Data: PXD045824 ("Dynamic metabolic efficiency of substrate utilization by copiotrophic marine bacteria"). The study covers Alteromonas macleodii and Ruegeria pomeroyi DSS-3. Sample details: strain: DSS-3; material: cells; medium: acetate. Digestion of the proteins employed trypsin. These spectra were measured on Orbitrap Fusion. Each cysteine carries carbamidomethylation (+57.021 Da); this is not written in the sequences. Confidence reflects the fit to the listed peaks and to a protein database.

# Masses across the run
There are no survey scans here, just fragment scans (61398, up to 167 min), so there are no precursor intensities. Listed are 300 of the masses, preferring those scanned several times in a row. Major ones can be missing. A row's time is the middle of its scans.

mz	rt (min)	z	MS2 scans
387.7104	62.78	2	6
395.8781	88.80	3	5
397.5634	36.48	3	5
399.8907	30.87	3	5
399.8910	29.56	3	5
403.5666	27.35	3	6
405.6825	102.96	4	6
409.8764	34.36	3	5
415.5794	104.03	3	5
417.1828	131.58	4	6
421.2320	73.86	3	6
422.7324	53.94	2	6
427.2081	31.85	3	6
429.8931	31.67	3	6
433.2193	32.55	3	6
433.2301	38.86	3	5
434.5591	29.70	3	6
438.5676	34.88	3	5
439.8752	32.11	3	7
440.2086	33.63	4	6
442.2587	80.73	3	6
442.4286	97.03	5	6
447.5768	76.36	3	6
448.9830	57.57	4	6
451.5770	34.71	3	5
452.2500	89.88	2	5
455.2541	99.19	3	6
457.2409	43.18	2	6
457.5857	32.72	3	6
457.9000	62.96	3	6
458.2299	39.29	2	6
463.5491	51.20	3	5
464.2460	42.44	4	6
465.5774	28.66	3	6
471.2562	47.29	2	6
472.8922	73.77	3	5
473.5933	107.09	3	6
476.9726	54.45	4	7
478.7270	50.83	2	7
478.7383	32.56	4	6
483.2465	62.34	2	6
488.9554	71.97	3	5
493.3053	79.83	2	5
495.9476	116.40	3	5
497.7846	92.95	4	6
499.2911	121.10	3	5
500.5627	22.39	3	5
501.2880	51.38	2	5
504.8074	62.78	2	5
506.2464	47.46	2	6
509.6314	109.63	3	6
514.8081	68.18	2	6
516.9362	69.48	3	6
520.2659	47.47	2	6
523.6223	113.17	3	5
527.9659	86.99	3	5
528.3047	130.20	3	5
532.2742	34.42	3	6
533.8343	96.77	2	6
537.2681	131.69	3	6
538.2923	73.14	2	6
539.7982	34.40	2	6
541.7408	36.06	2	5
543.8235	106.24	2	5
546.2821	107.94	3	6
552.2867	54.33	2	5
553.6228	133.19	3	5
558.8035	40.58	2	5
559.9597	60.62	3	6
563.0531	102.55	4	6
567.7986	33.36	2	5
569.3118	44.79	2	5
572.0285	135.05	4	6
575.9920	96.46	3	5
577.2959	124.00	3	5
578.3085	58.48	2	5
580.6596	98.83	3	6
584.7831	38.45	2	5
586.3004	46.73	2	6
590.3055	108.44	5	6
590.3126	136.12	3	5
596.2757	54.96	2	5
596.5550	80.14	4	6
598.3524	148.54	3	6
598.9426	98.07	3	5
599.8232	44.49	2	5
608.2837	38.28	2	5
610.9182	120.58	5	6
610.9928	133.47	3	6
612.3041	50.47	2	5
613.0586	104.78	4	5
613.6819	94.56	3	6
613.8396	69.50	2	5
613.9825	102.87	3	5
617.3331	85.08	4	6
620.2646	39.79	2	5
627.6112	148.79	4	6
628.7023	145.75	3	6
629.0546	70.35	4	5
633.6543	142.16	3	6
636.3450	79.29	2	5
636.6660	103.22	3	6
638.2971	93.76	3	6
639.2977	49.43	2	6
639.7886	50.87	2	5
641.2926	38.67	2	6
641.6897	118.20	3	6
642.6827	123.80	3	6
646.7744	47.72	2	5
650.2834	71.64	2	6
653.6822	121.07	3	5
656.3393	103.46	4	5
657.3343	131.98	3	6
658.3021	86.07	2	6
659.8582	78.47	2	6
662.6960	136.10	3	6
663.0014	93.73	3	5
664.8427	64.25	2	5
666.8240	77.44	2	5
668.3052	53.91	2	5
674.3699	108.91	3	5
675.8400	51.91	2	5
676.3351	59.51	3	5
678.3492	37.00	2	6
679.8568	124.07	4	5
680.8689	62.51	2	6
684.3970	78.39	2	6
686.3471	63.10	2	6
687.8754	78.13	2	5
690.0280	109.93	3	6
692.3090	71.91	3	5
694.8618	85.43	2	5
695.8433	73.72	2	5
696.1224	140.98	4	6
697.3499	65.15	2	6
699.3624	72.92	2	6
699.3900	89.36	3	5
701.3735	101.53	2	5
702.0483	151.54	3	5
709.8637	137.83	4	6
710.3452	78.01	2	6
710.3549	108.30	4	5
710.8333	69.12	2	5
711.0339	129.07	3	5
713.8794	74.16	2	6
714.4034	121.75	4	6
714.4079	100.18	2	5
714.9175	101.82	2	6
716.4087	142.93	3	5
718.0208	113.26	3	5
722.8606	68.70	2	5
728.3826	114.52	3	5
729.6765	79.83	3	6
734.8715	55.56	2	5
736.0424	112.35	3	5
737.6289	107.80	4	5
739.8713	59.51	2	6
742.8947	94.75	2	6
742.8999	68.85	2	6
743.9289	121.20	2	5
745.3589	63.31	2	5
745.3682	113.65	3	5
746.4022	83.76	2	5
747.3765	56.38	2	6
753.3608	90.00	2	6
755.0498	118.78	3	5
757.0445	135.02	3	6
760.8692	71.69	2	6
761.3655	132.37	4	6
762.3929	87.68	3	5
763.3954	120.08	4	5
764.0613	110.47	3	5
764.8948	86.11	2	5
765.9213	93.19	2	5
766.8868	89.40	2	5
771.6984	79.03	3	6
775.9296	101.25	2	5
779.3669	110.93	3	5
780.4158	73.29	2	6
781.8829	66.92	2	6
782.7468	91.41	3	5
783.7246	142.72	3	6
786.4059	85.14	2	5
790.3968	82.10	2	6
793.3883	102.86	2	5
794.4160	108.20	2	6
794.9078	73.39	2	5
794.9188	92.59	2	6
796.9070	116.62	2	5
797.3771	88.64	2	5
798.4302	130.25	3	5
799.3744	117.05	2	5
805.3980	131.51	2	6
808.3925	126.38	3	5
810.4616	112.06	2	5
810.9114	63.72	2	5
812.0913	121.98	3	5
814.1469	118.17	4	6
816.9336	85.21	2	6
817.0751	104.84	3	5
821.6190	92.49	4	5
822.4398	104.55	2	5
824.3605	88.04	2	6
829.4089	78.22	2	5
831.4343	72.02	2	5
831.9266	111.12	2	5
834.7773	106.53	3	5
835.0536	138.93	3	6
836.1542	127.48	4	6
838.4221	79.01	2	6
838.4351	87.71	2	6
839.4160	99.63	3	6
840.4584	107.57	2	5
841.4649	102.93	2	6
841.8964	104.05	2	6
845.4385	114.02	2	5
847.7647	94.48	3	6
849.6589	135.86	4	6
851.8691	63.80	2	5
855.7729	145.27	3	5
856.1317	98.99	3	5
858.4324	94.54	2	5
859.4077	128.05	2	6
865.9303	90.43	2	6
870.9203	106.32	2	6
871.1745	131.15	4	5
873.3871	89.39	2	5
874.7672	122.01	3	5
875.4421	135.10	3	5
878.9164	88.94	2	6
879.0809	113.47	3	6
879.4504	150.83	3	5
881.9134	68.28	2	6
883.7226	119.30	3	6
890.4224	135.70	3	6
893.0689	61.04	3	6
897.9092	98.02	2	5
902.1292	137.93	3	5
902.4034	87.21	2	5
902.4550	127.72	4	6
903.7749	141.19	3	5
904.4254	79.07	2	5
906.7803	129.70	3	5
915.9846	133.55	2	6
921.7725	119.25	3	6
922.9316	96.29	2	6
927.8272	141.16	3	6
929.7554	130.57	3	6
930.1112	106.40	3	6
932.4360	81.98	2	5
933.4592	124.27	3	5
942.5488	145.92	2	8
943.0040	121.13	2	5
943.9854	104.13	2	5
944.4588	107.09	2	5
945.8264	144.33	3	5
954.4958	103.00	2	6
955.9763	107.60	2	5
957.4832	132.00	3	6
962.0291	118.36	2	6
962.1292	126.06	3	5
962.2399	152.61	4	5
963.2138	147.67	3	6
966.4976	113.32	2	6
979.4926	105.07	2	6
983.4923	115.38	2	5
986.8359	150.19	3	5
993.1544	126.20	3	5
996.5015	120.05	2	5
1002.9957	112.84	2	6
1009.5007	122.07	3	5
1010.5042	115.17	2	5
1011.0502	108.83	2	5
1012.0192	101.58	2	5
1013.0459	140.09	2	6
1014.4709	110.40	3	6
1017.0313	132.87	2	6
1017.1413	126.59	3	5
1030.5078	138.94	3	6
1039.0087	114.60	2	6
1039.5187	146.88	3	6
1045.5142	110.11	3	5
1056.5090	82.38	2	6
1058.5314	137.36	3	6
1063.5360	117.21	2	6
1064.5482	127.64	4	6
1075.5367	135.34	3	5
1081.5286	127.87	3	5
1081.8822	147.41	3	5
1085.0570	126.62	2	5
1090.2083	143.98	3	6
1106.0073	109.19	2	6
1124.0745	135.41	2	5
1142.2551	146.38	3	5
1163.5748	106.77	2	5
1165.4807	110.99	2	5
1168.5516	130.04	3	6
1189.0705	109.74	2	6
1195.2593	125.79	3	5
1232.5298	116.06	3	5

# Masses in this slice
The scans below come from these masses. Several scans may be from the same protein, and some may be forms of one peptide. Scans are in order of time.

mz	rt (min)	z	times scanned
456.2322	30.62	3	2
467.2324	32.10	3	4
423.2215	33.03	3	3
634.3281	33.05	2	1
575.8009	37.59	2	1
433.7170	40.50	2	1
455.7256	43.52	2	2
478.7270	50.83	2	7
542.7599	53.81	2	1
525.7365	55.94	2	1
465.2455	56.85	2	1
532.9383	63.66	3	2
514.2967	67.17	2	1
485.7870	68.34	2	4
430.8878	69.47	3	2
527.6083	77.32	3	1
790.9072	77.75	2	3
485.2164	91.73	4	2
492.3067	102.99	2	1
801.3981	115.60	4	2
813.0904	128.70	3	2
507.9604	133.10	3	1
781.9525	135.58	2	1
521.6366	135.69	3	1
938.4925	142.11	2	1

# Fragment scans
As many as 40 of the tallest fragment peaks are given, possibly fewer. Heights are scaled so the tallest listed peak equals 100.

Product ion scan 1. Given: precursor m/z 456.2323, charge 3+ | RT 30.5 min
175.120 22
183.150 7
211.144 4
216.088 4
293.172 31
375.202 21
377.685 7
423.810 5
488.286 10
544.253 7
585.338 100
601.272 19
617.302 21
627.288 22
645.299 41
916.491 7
Hits:
1. GRGDTGTHPLAER | secure, 99%
From: Nitrile hydratase subunit beta (nthB, Q5LTU7)
Fragment annotation: y1 = 175.120 | y3 = 375.202 | y4 = 488.286 | y5 = 585.338 | y5++ = 293.172 | b6 = 544.253 | b7 = 645.299 | b7-H2O = 627.288 | a7 = 617.302 | internal-PL-CO = 183.150 | internal-PL = 211.144

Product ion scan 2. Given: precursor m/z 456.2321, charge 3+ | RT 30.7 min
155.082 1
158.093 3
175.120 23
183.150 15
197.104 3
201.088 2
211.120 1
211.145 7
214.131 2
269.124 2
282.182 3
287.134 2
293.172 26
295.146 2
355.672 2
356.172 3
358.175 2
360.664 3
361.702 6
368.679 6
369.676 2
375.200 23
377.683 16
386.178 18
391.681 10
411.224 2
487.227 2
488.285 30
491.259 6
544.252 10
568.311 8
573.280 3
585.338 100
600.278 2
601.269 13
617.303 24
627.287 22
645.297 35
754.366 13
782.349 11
The same precursor as scan 1 and at about the same time. The peaks in common include scan 1's b6, b7, y1, y3, y4, y5 and y5++.
Hits:
1. GRGDTGTHPLAER | secure, 99%
From: Nitrile hydratase subunit beta (nthB, Q5LTU7)
Fragment annotation: y1 = 175.120 | y3 = 375.200 | y4 = 488.285 | y5 = 585.338 | y5++ = 293.172 | y6++ = 361.702 | y9++ = 491.259 | b2 = 214.131 | b4 = 386.178 | b5 = 487.227 | b6 = 544.252 | b7 = 645.297 | b8 = 782.349 | b8++ = 391.681 | y1-NH3 = 158.093 | y2-NH3 = 287.134 | y3-NH3 = 358.175 | y5-NH3 = 568.311 | b2-NH3 = 197.104 | b7-H2O = 627.287 | a7 = 617.303 | a8 = 754.366 | internal-PL-CO = 183.150 | internal-AE = 201.088 | internal-PL = 211.145 | internal-PLA = 282.182 | internal-PLAE = 411.224

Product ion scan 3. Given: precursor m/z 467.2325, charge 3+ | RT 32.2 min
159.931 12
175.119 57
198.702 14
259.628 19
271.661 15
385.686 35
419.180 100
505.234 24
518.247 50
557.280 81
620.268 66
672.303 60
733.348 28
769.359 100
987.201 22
Hits:
1. HGSHVLPDSSAHR | secure, 99%
From: Nitrile hydratase subunit beta (nthB, Q5LTU7)
Fragment annotation: y1 = 175.119 | y5 = 557.280 | y6 = 672.303 | y7 = 769.359 | b4 = 419.180 | b5 = 518.247 | b5++ = 259.628

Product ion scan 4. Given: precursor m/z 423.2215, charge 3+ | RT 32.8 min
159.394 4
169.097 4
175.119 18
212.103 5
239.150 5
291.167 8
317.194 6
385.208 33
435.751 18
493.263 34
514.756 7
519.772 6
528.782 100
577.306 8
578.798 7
Hits:
1. GGPADRPSNVAAR | secure, 99%
From: Nitrile hydratase subunit beta (nthB, Q5LTU7)
Fragment annotation: y1 = 175.119 | y3 = 317.194 | y8++ = 435.751 | y9++ = 493.263 | y10++ = 528.782 | y11++ = 577.306 | y11+++ = 385.208 | b3 = 212.103 | y10-H2O++ = 519.772 | internal-PA = 169.097

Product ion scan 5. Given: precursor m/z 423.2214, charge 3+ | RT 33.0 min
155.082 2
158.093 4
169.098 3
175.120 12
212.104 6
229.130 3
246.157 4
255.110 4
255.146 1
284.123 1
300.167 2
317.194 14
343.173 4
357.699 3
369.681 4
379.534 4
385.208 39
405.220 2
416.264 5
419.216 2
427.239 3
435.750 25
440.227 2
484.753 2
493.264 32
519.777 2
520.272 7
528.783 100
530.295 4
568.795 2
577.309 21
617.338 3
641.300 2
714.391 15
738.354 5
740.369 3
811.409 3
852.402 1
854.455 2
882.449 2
Same precursor as scan 4 and at about the same time. Recurring here: that scan's b3, y1, y3, y8++, y9++, y10++, y11++ and y11+++.
Hits:
1. GGPADRPSNVAAR | secure, 99%
From: Nitrile hydratase subunit beta (nthB, Q5LTU7)
Fragment annotation: y1 = 175.120 | y2 = 246.157 | y3 = 317.194 | y4 = 416.264 | y6 = 617.338 | y7 = 714.391 | y7++ = 357.699 | y8++ = 435.750 | y9++ = 493.264 | y10++ = 528.783 | y11++ = 577.309 | y11+++ = 385.208 | b3 = 212.104 | b8 = 738.354 | b8++ = 369.681 | b9 = 852.402 | y1-NH3 = 158.093 | y2-NH3 = 229.130 | y3-NH3 = 300.167 | y8-NH3++ = 427.239 | y9-NH3++ = 484.753 | y10-H2O++ = 519.777 | y10-NH3++ = 520.272 | y11-NH3++ = 568.795 | internal-GP = 155.082 | internal-PA = 169.098 | internal-PAD = 284.123 | internal-ADR = 343.173 | internal-PADR = 440.227

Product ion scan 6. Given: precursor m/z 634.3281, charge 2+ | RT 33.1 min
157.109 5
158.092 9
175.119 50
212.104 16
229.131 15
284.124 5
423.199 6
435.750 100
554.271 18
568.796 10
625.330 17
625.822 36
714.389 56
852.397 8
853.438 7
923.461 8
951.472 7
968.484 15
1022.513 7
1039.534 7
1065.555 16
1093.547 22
Same neutral mass as scan 5, in a different charge state and at about the same time. Shared peaks include that scan's b3, b9, y1, y7 and y8++.
Hits:
1. GGPADRPSNVAAR | secure, 99%
From: Nitrile hydratase subunit beta (nthB, Q5LTU7)
Fragment annotation: y1 = 175.119 | y7 = 714.389 | y8++ = 435.750 | b3 = 212.104 | b6 = 554.271 | b9 = 852.397 | b10 = 951.472 | b11 = 1022.513 | b12 = 1093.547 | y1-H2O = 157.109 | y1-NH3 = 158.092 | y2-NH3 = 229.131 | y9-NH3 = 968.484 | y10-NH3 = 1039.534 | y11-NH3++ = 568.796 | p-H2O++ = 625.330 | p-NH3++ = 625.822 | internal-PAD = 284.124

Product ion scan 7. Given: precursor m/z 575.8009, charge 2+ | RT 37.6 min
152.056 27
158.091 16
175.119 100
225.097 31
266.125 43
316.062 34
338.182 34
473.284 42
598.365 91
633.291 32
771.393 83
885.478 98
Hits:
1. AGHSAEPALAAR | probable, 90%
From: Transcriptional regulator, AraC family (SPO1399, Q5LTL5)
Fragment annotation: y1 = 175.119 | y6 = 598.365 | y9 = 885.478 | b3 = 266.125 | y1-NH3 = 158.091 | internal-HS = 225.097

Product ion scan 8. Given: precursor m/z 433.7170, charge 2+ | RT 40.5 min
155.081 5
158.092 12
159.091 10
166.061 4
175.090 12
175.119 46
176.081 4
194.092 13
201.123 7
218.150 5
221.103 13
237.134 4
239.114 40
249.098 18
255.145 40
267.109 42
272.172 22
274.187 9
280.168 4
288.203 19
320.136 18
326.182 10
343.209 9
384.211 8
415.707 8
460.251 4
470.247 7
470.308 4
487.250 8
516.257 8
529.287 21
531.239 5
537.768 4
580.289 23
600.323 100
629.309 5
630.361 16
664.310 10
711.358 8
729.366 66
Hits:
1. HEAWAPR | secure, 99%
From: Integrins alpha chain (SPO1347, Q5LTR6)
Fragment annotation: y1 = 175.119 | y2 = 272.172 | y3 = 343.209 | y4 = 529.287 | y5 = 600.323 | y6 = 729.366 | b2 = 267.109 | y1-NH3 = 158.092 | y2-NH3 = 255.145 | y3-NH3 = 326.182 | y6-H2O = 711.358 | b2-H2O = 249.098 | b3-H2O = 320.136 | a2 = 239.114 | imm(W) = 159.091

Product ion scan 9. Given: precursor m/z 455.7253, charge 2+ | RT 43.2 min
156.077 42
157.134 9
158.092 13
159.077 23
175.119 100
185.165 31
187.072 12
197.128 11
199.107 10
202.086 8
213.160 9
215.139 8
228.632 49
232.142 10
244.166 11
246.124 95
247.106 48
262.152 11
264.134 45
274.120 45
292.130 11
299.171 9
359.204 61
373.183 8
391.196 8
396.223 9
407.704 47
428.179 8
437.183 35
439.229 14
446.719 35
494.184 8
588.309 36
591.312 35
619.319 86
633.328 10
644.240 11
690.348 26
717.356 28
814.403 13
Hits:
1. QYYPPSR | secure, 99%
From: Uncharacterized protein (HW564_09850, A0A850LHH2)
Fragment annotation: y1 = 175.119 | y2 = 262.152 | y3 = 359.204 | y4++ = 228.632 | y5 = 619.319 | b2 = 292.130 | y1-NH3 = 158.092 | y4-NH3 = 439.229 | b2-H2O = 274.120 | b3-H2O = 437.183 | a2 = 264.134 | p-H2O++ = 446.719

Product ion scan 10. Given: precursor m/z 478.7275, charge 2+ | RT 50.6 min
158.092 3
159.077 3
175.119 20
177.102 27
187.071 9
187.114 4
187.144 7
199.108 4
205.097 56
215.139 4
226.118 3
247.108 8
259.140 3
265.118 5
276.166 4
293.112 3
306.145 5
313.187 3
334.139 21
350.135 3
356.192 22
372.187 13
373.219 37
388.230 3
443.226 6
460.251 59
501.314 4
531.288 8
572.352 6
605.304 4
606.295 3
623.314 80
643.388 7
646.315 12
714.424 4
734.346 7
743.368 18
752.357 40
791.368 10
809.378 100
Hits:
1. FGEYSPTR | secure, 99%
From: Small ribosomal subunit protein uS19 (rpsS, Q5LW58)
Fragment annotation: y1 = 175.119 | y2 = 276.166 | y3 = 373.219 | y4 = 460.251 | y5 = 623.314 | y6 = 752.357 | y7 = 809.378 | b2 = 205.097 | b3 = 334.139 | y1-NH3 = 158.092 | y2-NH3 = 259.140 | y3-NH3 = 356.192 | y4-NH3 = 443.226 | y5-H2O = 605.304 | y6-H2O = 734.346 | y7-H2O = 791.368 | a2 = 177.102 | a3 = 306.145 | internal-GE-CO = 159.077 | internal-GE = 187.071 | internal-PT = 199.108 | internal-EY-CO = 265.118 | internal-EY = 293.112 | internal-GEY = 350.135

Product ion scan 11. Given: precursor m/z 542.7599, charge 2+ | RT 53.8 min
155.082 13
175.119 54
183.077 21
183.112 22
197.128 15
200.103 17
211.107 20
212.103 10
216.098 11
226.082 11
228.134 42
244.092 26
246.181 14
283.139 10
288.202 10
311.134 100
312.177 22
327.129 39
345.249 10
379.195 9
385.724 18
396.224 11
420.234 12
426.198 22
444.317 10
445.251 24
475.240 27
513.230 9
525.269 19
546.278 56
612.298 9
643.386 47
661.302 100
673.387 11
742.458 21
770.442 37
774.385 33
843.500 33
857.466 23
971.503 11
Hits:
1. [Gln->pyro-Glu]-QAQIDAYHR | secure, 99%
From: Uncharacterized protein (HW564_12865, A0A850LII3)
Fragment annotation: y1 = 175.119 | y2 = 312.177 | y3 = 475.240 | y4 = 546.278 | y5 = 661.302 | y6 = 774.385 | b2 = 183.077 | b3 = 311.134 | a2 = 155.082 | a3 = 283.139 | internal-AQ = 200.103

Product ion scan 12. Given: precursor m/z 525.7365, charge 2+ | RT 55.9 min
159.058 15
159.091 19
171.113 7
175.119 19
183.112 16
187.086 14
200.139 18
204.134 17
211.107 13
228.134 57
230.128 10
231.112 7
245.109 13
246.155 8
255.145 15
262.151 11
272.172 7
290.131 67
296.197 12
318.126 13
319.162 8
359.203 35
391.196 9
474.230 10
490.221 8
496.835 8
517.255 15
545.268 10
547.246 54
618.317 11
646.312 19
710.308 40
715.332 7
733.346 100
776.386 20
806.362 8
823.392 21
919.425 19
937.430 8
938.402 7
Hits:
1. MWSTADSPR | secure, 99%
From: Hydrolase, alpha/beta fold family (SPO3157, Q5LNP6)
Fragment annotation: y1 = 175.119 | y2 = 272.172 | y3 = 359.203 | y4 = 474.230 | y5 = 545.268 | y6 = 646.312 | y7 = 733.346 | y8 = 919.425 | b2 = 318.126 | y2-NH3 = 255.145 | y7-H2O = 715.332 | a2 = 290.131 | imm(W) = 159.091
Apparently also in the isolation window: INLYGGNDGK (2+), giving y2 = 204.134 | b2 = 228.134 | y3 = 319.162 | y5 = 490.221 | y6 = 547.246 | y7 = 710.308 | y8 = 823.392 | y9 = 937.430

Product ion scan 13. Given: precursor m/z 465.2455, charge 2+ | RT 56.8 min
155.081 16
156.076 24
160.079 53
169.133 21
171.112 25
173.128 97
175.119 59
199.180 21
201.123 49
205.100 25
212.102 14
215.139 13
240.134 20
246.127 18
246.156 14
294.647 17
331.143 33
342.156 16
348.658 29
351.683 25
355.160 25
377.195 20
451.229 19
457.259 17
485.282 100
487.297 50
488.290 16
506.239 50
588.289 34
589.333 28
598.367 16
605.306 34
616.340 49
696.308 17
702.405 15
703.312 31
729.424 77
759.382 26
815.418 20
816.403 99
Hits:
1. LGGPVEMAR | secure, 99%
From: UPF0301 protein SPO0296 (SPO0296, Q5LX84)
Fragment annotation: y1 = 175.119 | y2 = 246.156 | y3 = 377.195 | y4 = 506.239 | y5 = 605.306 | y6++ = 351.683 | y7 = 759.382 | y8 = 816.403 | b2 = 171.112 | internal-GGP = 212.102

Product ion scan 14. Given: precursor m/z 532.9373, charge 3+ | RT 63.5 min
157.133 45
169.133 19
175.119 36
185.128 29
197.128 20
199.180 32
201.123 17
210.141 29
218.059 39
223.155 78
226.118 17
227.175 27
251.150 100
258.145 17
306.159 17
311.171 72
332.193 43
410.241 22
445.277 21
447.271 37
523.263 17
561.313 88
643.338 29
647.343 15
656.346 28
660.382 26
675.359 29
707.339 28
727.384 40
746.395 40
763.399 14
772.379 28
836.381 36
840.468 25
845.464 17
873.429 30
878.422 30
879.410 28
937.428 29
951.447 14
Hits:
1. HIPVNVTEDM[Oxidation]IGQK | secure, 99%
From: Small ribosomal subunit protein uS19 (rpsS, Q5LW58)
Fragment annotation: y3 = 332.193 | y4 = 445.277 | y6 = 707.339 | y7 = 836.381 | y8 = 937.428 | b2 = 251.150 | b4 = 447.271 | b5 = 561.313 | b6 = 660.382 | y2-NH3 = 258.145 | y6-CH4SO = 643.338 | y7-CH4SO = 772.379 | y8-CH4SO = 873.429 | a2 = 223.155 | internal-PV-CO = 169.133 | internal-PV = 197.128 | internal-VT = 201.123 | internal-PVN = 311.171 | internal-PVNV = 410.241

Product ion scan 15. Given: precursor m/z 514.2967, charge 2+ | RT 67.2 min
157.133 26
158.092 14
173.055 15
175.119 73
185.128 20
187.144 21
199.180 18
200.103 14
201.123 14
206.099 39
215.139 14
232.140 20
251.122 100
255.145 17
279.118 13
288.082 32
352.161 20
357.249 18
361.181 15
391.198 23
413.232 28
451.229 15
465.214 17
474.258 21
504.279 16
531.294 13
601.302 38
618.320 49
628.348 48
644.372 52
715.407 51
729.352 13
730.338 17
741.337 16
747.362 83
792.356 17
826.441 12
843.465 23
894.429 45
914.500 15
Hits:
1. LAQAGLLEGR | secure, 99%
From: Transcriptional regulator, AraC family (SPO1399, Q5LTL5)
Fragment annotation: y1 = 175.119 | y2 = 232.140 | y3 = 361.181 | y6 = 644.372 | y7 = 715.407 | y8 = 843.465 | y9 = 914.500 | b2 = 185.128 | y1-NH3 = 158.092 | y8-NH3 = 826.441 | y8-H2O++ = 413.232 | a2 = 157.133
Apparently also in the isolation window: MFENLSER (2+), giving b2 = 279.118 | y4 = 504.279 | y5 = 618.320 | y6 = 747.362 | y7 = 894.429

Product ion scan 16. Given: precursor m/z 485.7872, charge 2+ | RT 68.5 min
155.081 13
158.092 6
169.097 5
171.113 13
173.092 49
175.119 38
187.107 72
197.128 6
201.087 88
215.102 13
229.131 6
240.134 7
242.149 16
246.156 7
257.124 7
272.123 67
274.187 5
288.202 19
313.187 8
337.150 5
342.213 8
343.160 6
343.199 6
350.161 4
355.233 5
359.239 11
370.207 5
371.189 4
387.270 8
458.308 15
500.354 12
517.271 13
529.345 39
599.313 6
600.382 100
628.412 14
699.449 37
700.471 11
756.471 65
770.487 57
Hits:
1. AEAVAAVLAR | secure, 99%
From: Nitrile hydratase subunit beta (nthB, Q5LTU7)
Fragment annotation: y1 = 175.119 | y2 = 246.156 | y3 = 359.239 | y4 = 458.308 | y5 = 529.345 | y6 = 600.382 | y7 = 699.449 | y8 = 770.487 | b2 = 201.087 | b3 = 272.123 | b4 = 371.189 | y1-NH3 = 158.092 | y2-NH3 = 229.131 | y3-NH3 = 342.213 | a2 = 173.092 | a4 = 343.199 | internal-AV = 171.113 | internal-AVA = 242.149 | internal-AVAA = 313.187 | internal-AAVL = 355.233
Apparently also in the isolation window: DVGAQIIVR (2+), giving b2 = 215.102 | y2 = 274.187 | b4 = 343.160 | y3 = 387.270 | y4 = 500.354 | y5 = 628.412 | y7 = 756.471

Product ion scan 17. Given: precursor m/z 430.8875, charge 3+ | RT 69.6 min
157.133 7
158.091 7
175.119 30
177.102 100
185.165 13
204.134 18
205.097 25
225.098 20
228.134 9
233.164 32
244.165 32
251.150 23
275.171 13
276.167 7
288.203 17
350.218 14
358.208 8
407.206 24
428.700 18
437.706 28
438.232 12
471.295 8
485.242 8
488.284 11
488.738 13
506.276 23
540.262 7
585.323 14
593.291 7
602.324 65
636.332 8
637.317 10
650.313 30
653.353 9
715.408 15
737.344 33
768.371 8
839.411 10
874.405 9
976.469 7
Hits:
1. GFVLHSPDYAGK | secure, 99%
From: UPF0301 protein SPO0296 (SPO0296, Q5LX84)
Fragment annotation: y2 = 204.134 | y3 = 275.171 | y4 = 438.232 | y6 = 650.313 | y7 = 737.344 | y8 = 874.405 | y8++ = 437.706 | b2 = 205.097 | y8-H2O++ = 428.700 | y9-H2O++ = 485.242 | a2 = 177.102 | a3 = 276.167 | internal-VLH = 350.218
Apparently also in the isolation window: FGATASLVHADLGGHNR (4+), giving y1 = 175.119 | y5 = 540.262 | y7 = 768.371 | y8 = 839.411 | y9 = 976.469

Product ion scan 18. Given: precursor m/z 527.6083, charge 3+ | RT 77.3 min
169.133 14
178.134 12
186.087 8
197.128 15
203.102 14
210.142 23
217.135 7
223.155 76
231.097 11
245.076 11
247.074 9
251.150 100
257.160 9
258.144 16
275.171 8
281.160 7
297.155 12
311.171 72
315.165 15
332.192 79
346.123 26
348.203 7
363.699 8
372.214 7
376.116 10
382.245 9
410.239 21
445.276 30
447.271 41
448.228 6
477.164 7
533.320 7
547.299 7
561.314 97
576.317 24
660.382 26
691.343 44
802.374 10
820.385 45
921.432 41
Against scan 14, this peptide measures about 15.99 Da lighter. Shared peaks include scan 14's b2, b4, b5, b6, y3 and y4. Shifted by that mass: that scan's y6 to 691.343, y7 to 820.385, y8 to 921.432.
Hits:
1. HIPVNVTEDMIGQK | secure, 99%
From: Small ribosomal subunit protein uS19 (rpsS, Q5LW58)
Fragment annotation: y2 = 275.171 | y3 = 332.192 | y4 = 445.276 | y5 = 576.317 | y6 = 691.343 | y7 = 820.385 | y8 = 921.432 | b2 = 251.150 | b3 = 348.203 | b4 = 447.271 | b5 = 561.314 | b5++ = 281.160 | b6 = 660.382 | y2-H2O = 257.160 | y2-NH3 = 258.144 | y3-NH3 = 315.165 | y7-H2O = 802.374 | b7-H2O++ = 372.214 | a2 = 223.155 | a5 = 533.320 | internal-PV-CO = 169.133 | internal-GQ = 186.087 | internal-PV = 197.128 | internal-TE-CO = 203.102 | internal-TE = 231.097 | internal-ED = 245.076 | internal-DM = 247.074 | internal-PVN = 311.171 | internal-TED = 346.123 | internal-EDM = 376.116 | internal-PVNV = 410.239 | internal-TEDM = 477.164

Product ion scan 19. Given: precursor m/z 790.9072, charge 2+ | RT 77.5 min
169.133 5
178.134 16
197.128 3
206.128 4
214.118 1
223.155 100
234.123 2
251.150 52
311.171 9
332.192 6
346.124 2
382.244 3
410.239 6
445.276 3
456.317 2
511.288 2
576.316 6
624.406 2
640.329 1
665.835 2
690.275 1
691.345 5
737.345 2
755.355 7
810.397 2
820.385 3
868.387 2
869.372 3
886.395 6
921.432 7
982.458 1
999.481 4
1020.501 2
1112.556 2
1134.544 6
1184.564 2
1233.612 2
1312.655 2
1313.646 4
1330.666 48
The same neutral mass as scan 18, at another charge and at about the same time. Shared peaks include that scan's b2, y3, y4, y5, y6, y7 and y8.
Hits:
1. HIPVNVTEDMIGQK | secure, 99%
From: Small ribosomal subunit protein uS19 (rpsS, Q5LW58)
Fragment annotation: y3 = 332.192 | y4 = 445.276 | y5 = 576.316 | y6 = 691.345 | y7 = 820.385 | y8 = 921.432 | y9 = 1020.501 | y10 = 1134.544 | y11 = 1233.612 | y12 = 1330.666 | y12++ = 665.835 | b2 = 251.150 | y12-H2O = 1312.655 | y12-NH3 = 1313.646 | a2 = 223.155 | internal-PV-CO = 169.133 | internal-PV = 197.128 | internal-VN = 214.118 | internal-PVN = 311.171 | internal-TED = 346.124 | internal-PVNV = 410.239 | internal-PVNVT = 511.288 | internal-PVNVTE = 640.329

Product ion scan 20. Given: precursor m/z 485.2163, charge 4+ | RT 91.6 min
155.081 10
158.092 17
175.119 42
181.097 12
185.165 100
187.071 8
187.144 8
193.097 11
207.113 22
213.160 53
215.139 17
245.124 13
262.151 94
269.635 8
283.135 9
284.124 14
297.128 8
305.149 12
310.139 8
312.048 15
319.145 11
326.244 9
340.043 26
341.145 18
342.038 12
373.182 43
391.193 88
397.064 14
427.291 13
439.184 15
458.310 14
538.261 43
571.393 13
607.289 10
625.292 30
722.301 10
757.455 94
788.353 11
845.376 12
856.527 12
Hits: unassigned

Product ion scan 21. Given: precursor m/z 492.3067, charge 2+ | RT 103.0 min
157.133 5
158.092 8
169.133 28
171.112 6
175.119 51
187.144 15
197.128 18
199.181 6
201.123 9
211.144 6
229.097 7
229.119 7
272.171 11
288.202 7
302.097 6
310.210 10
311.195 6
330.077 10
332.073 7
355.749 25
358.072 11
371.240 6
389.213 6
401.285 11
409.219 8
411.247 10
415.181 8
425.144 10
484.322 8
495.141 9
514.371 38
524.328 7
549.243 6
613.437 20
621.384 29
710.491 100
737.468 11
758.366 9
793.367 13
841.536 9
Hits:
1. AAMPVLLLR | secure, 99%
From: Hydrolase, alpha/beta fold family (SPO3157, Q5LNP6)
Fragment annotation: y1 = 175.119 | y2 = 288.202 | y3 = 401.285 | y4 = 514.371 | y5 = 613.437 | y6 = 710.491 | y6++ = 355.749 | y7 = 841.536 | y1-NH3 = 158.092 | internal-PV-CO = 169.133 | internal-PV = 197.128 | internal-PVL = 310.210

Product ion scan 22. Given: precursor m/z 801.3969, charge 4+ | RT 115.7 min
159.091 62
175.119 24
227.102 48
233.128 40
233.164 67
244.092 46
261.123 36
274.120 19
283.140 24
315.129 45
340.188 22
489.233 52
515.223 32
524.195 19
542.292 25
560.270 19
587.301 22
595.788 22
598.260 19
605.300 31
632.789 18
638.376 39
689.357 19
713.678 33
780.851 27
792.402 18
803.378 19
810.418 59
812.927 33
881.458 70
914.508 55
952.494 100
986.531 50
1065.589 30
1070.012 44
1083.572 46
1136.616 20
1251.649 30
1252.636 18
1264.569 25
Hits:
1. QDAPELIDSHASDAQPYLDALAAGDHALAAR | probable, 90%
From: Hydrolase, alpha/beta fold family (SPO3157, Q5LNP6)
Fragment annotation: y1 = 175.119 | y6 = 638.376 | y8 = 810.418 | y9 = 881.458 | y10 = 952.494 | y11 = 1065.589 | y12 = 1136.616 | y13 = 1251.649 | y16++ = 812.927 | y16+++ = 542.292 | b2 = 244.092 | b3 = 315.129 | b12 = 1264.569 | b12++ = 632.789 | y8-H2O = 792.402 | b5-NH3 = 524.195 | b15-H2O++ = 780.851 | internal-PE = 227.102 | internal-PY-CO = 233.128 | internal-PY = 261.123 | internal-PEL = 340.188 | internal-PYLD = 489.233 | internal-PYLDA = 560.270

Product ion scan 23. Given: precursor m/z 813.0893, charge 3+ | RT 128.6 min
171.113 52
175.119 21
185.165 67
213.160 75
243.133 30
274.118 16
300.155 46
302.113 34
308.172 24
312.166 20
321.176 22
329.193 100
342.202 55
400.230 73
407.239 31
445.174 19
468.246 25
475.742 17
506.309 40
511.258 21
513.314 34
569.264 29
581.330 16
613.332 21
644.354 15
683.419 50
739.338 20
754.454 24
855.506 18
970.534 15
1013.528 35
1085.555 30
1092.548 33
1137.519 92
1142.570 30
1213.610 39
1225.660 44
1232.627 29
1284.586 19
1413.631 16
Hits:
1. GIHVVPTMDAALFDDTAGLLAPGR | secure, 99%
From: Hydrolase, alpha/beta fold family (SPO3157, Q5LNP6)
Fragment annotation: y1 = 175.119 | y3 = 329.193 | y4 = 400.230 | y5 = 513.314 | y7 = 683.419 | y8 = 754.454 | y9 = 855.506 | y10 = 970.534 | y11 = 1085.555 | y12 = 1232.627 | b2 = 171.113 | b3 = 308.172 | b4 = 407.239 | b5 = 506.309 | b9++ = 475.742 | b10++ = 511.258 | b11 = 1092.548 | y3-NH3 = 312.166 | internal-PTMD = 445.174

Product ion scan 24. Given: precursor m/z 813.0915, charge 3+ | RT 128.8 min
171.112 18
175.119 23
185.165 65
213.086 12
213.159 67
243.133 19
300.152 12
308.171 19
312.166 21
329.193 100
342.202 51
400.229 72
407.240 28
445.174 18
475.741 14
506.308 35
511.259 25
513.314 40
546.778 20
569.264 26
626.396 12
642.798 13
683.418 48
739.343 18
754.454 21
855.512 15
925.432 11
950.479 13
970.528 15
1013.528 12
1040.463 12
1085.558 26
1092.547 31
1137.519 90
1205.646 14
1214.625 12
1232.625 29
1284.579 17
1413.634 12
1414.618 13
Same precursor as scan 23 and at about the same time. Recurring here: that scan's y3, y4, y5, y7, y8, y10, y11 and y12.
Hits:
1. GIHVVPTMDAALFDDTAGLLAPGR | secure, 99%
From: Hydrolase, alpha/beta fold family (SPO3157, Q5LNP6)
Fragment annotation: y1 = 175.119 | y3 = 329.193 | y4 = 400.229 | y5 = 513.314 | y6 = 626.396 | y7 = 683.418 | y8 = 754.454 | y10 = 970.528 | y11 = 1085.558 | y12 = 1232.625 | b2 = 171.112 | b3 = 308.171 | b4 = 407.240 | b5 = 506.308 | b9 = 950.479 | b9++ = 475.741 | b10++ = 511.259 | b11 = 1092.547 | b11++ = 546.778 | y3-NH3 = 312.166 | y12-H2O = 1214.625 | internal-PTMD = 445.174

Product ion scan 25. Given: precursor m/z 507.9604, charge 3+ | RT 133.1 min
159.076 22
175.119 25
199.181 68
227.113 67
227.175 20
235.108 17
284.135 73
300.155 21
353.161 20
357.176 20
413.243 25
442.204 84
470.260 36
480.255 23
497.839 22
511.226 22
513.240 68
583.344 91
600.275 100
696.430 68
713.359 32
Hits:
1. LLGIDALLLSASAGHA | secure, 99%
From: UPF0301 protein SPO0296 (SPO0296, Q5LX84)
Fragment annotation: y2 = 227.113 | y3 = 284.135 | y5 = 442.204 | y6 = 513.240 | y7 = 600.275 | y8 = 713.359 | y10++ = 470.260 | b2 = 227.175 | b6 = 583.344 | b7 = 696.430 | a2 = 199.181 | internal-SA = 159.076 | internal-IDA = 300.155 | internal-GIDA = 357.176

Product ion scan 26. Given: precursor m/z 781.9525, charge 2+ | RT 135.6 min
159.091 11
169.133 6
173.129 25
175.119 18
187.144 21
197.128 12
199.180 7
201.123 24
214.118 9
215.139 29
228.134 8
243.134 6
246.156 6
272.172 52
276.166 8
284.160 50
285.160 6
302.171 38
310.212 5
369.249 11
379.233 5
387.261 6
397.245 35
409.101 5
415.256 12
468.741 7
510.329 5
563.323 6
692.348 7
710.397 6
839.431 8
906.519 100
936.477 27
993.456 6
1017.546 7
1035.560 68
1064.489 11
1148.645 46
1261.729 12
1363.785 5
Hits:
1. SLTLIEPVFFAVAR | secure, 99%
From: Hydrolase, alpha/beta fold family (SPO3157, Q5LNP6)
Fragment annotation: y1 = 175.119 | y2 = 246.156 | y6 = 710.397 | y8 = 906.519 | y9 = 1035.560 | y10 = 1148.645 | y11 = 1261.729 | b2 = 201.123 | b3 = 302.171 | b4 = 415.256 | y9-H2O = 1017.546 | b3-H2O = 284.160 | b4-H2O = 397.245 | b5-H2O = 510.329 | a2 = 173.129 | a4 = 387.261 | internal-PV-CO = 169.133 | internal-LT-CO = 187.144 | internal-PV = 197.128 | internal-LT = 215.139 | internal-IE = 243.134

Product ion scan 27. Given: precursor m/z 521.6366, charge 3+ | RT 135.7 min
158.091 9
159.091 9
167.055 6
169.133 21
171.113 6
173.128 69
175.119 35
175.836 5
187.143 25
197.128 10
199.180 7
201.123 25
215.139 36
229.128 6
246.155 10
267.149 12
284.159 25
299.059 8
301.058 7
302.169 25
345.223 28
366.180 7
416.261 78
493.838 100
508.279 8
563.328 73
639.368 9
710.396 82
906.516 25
Same neutral mass as scan 26, at another charge and at about the same time. The peaks in common include scan 26's b2, b3, y1, y2, y6 and y8.
Hits:
1. SLTLIEPVFFAVAR | secure, 99%
From: Hydrolase, alpha/beta fold family (SPO3157, Q5LNP6)
Fragment annotation: y1 = 175.119 | y2 = 246.155 | y3 = 345.223 | y4 = 416.261 | y5 = 563.328 | y6 = 710.396 | y8 = 906.516 | b2 = 201.123 | b3 = 302.169 | y1-NH3 = 158.091 | y2-NH3 = 229.128 | b3-H2O = 284.159 | b6-H2O = 639.368 | a2 = 173.128 | internal-PV-CO = 169.133 | internal-AV = 171.113 | internal-LT-CO = 187.143 | internal-PV = 197.128 | internal-LT = 215.139 | internal-FFA = 366.180

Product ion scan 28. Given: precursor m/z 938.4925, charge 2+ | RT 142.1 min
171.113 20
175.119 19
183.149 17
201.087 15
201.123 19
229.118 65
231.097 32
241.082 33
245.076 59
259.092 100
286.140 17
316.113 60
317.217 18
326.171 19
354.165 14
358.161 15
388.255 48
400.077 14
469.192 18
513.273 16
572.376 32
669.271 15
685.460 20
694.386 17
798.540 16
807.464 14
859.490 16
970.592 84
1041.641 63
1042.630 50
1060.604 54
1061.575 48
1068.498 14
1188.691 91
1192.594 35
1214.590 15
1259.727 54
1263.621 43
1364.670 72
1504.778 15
Hits: unassigned
A peptide near this m/z would explain some peaks: EEIDEAFAGDIIALAGLK (2+), giving b2 = 259.092 | y3 = 317.217 | y4 = 388.255 | y6 = 572.376 | y7 = 685.460 | y8 = 798.540 | y10 = 970.592 | y12 = 1188.691 | y13 = 1259.727

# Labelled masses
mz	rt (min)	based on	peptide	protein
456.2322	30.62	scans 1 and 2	GRGDTGTHPLAER	nthB
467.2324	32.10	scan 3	HGSHVLPDSSAHR	nthB
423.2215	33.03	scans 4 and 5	GGPADRPSNVAAR	nthB
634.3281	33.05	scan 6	GGPADRPSNVAAR	nthB
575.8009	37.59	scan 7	AGHSAEPALAAR	Transcriptional regulator, AraC family (Q5LTL5)
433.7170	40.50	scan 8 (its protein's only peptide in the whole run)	HEAWAPR	Integrins alpha chain (Q5LTR6) (rests on one peptide)
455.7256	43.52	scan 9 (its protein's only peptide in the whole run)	QYYPPSR	Uncharacterized protein (A0A850LHH2) (rests on one peptide)
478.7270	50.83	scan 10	FGEYSPTR	rpsS
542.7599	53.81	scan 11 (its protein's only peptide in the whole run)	[Gln->pyro-Glu]-QAQIDAYHR	Uncharacterized protein (A0A850LII3) (rests on one peptide)
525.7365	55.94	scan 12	MWSTADSPR	Hydrolase, alpha/beta fold family (Q5LNP6)
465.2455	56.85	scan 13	LGGPVEMAR	SPO0296
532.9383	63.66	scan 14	HIPVNVTEDM[Oxidation]IGQK	rpsS
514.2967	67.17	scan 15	LAQAGLLEGR	Transcriptional regulator, AraC family (Q5LTL5)
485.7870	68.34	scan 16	AEAVAAVLAR	nthB
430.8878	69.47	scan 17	GFVLHSPDYAGK	SPO0296
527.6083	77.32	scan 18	HIPVNVTEDMIGQK	rpsS
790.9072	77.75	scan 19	HIPVNVTEDMIGQK	rpsS
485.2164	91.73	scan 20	unknown	-
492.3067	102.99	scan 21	AAMPVLLLR	Hydrolase, alpha/beta fold family (Q5LNP6)
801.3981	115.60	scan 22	QDAPELIDSHASDAQPYLDALAAGDHALAAR	Hydrolase, alpha/beta fold family (Q5LNP6)
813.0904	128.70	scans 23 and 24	GIHVVPTMDAALFDDTAGLLAPGR	Hydrolase, alpha/beta fold family (Q5LNP6)
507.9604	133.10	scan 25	LLGIDALLLSASAGHA	SPO0296
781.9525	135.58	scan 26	SLTLIEPVFFAVAR	Hydrolase, alpha/beta fold family (Q5LNP6)
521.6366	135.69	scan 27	SLTLIEPVFFAVAR	Hydrolase, alpha/beta fold family (Q5LNP6)
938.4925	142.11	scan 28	unknown	-

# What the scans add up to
- Scans 1, 2, 3, 4, 5, 6 and 16: 4 peptides of Nitrile hydratase subunit beta (nthB, Q5LTU7). These scans cover residues 93-105, 109-131 and 171-183 of its 224 residues.
- Scans 7 and 15: 2 peptides of Transcriptional regulator, AraC family (SPO1399, Q5LTL5). These scans cover residues 85-96 and 117-126 of its 323 residues.
- Scans 10, 14, 18 and 19: 2 peptides of Small ribosomal subunit protein uS19 (rpsS, Q5LW58). These scans cover residues 57-78 of its 92 residues.
- Scans 12, 21, 22, 23, 24, 26 and 27: 5 peptides of Hydrolase, alpha/beta fold family (SPO3157, Q5LNP6). These scans cover residues 111-155, 160-168, 183-206 and 210-218 of its 272 residues.
- Scans 13, 17 and 25: 3 peptides of UPF0301 protein SPO0296 (SPO0296, Q5LX84). These scans cover residues 70-90 and 169-184 of its 184 residues.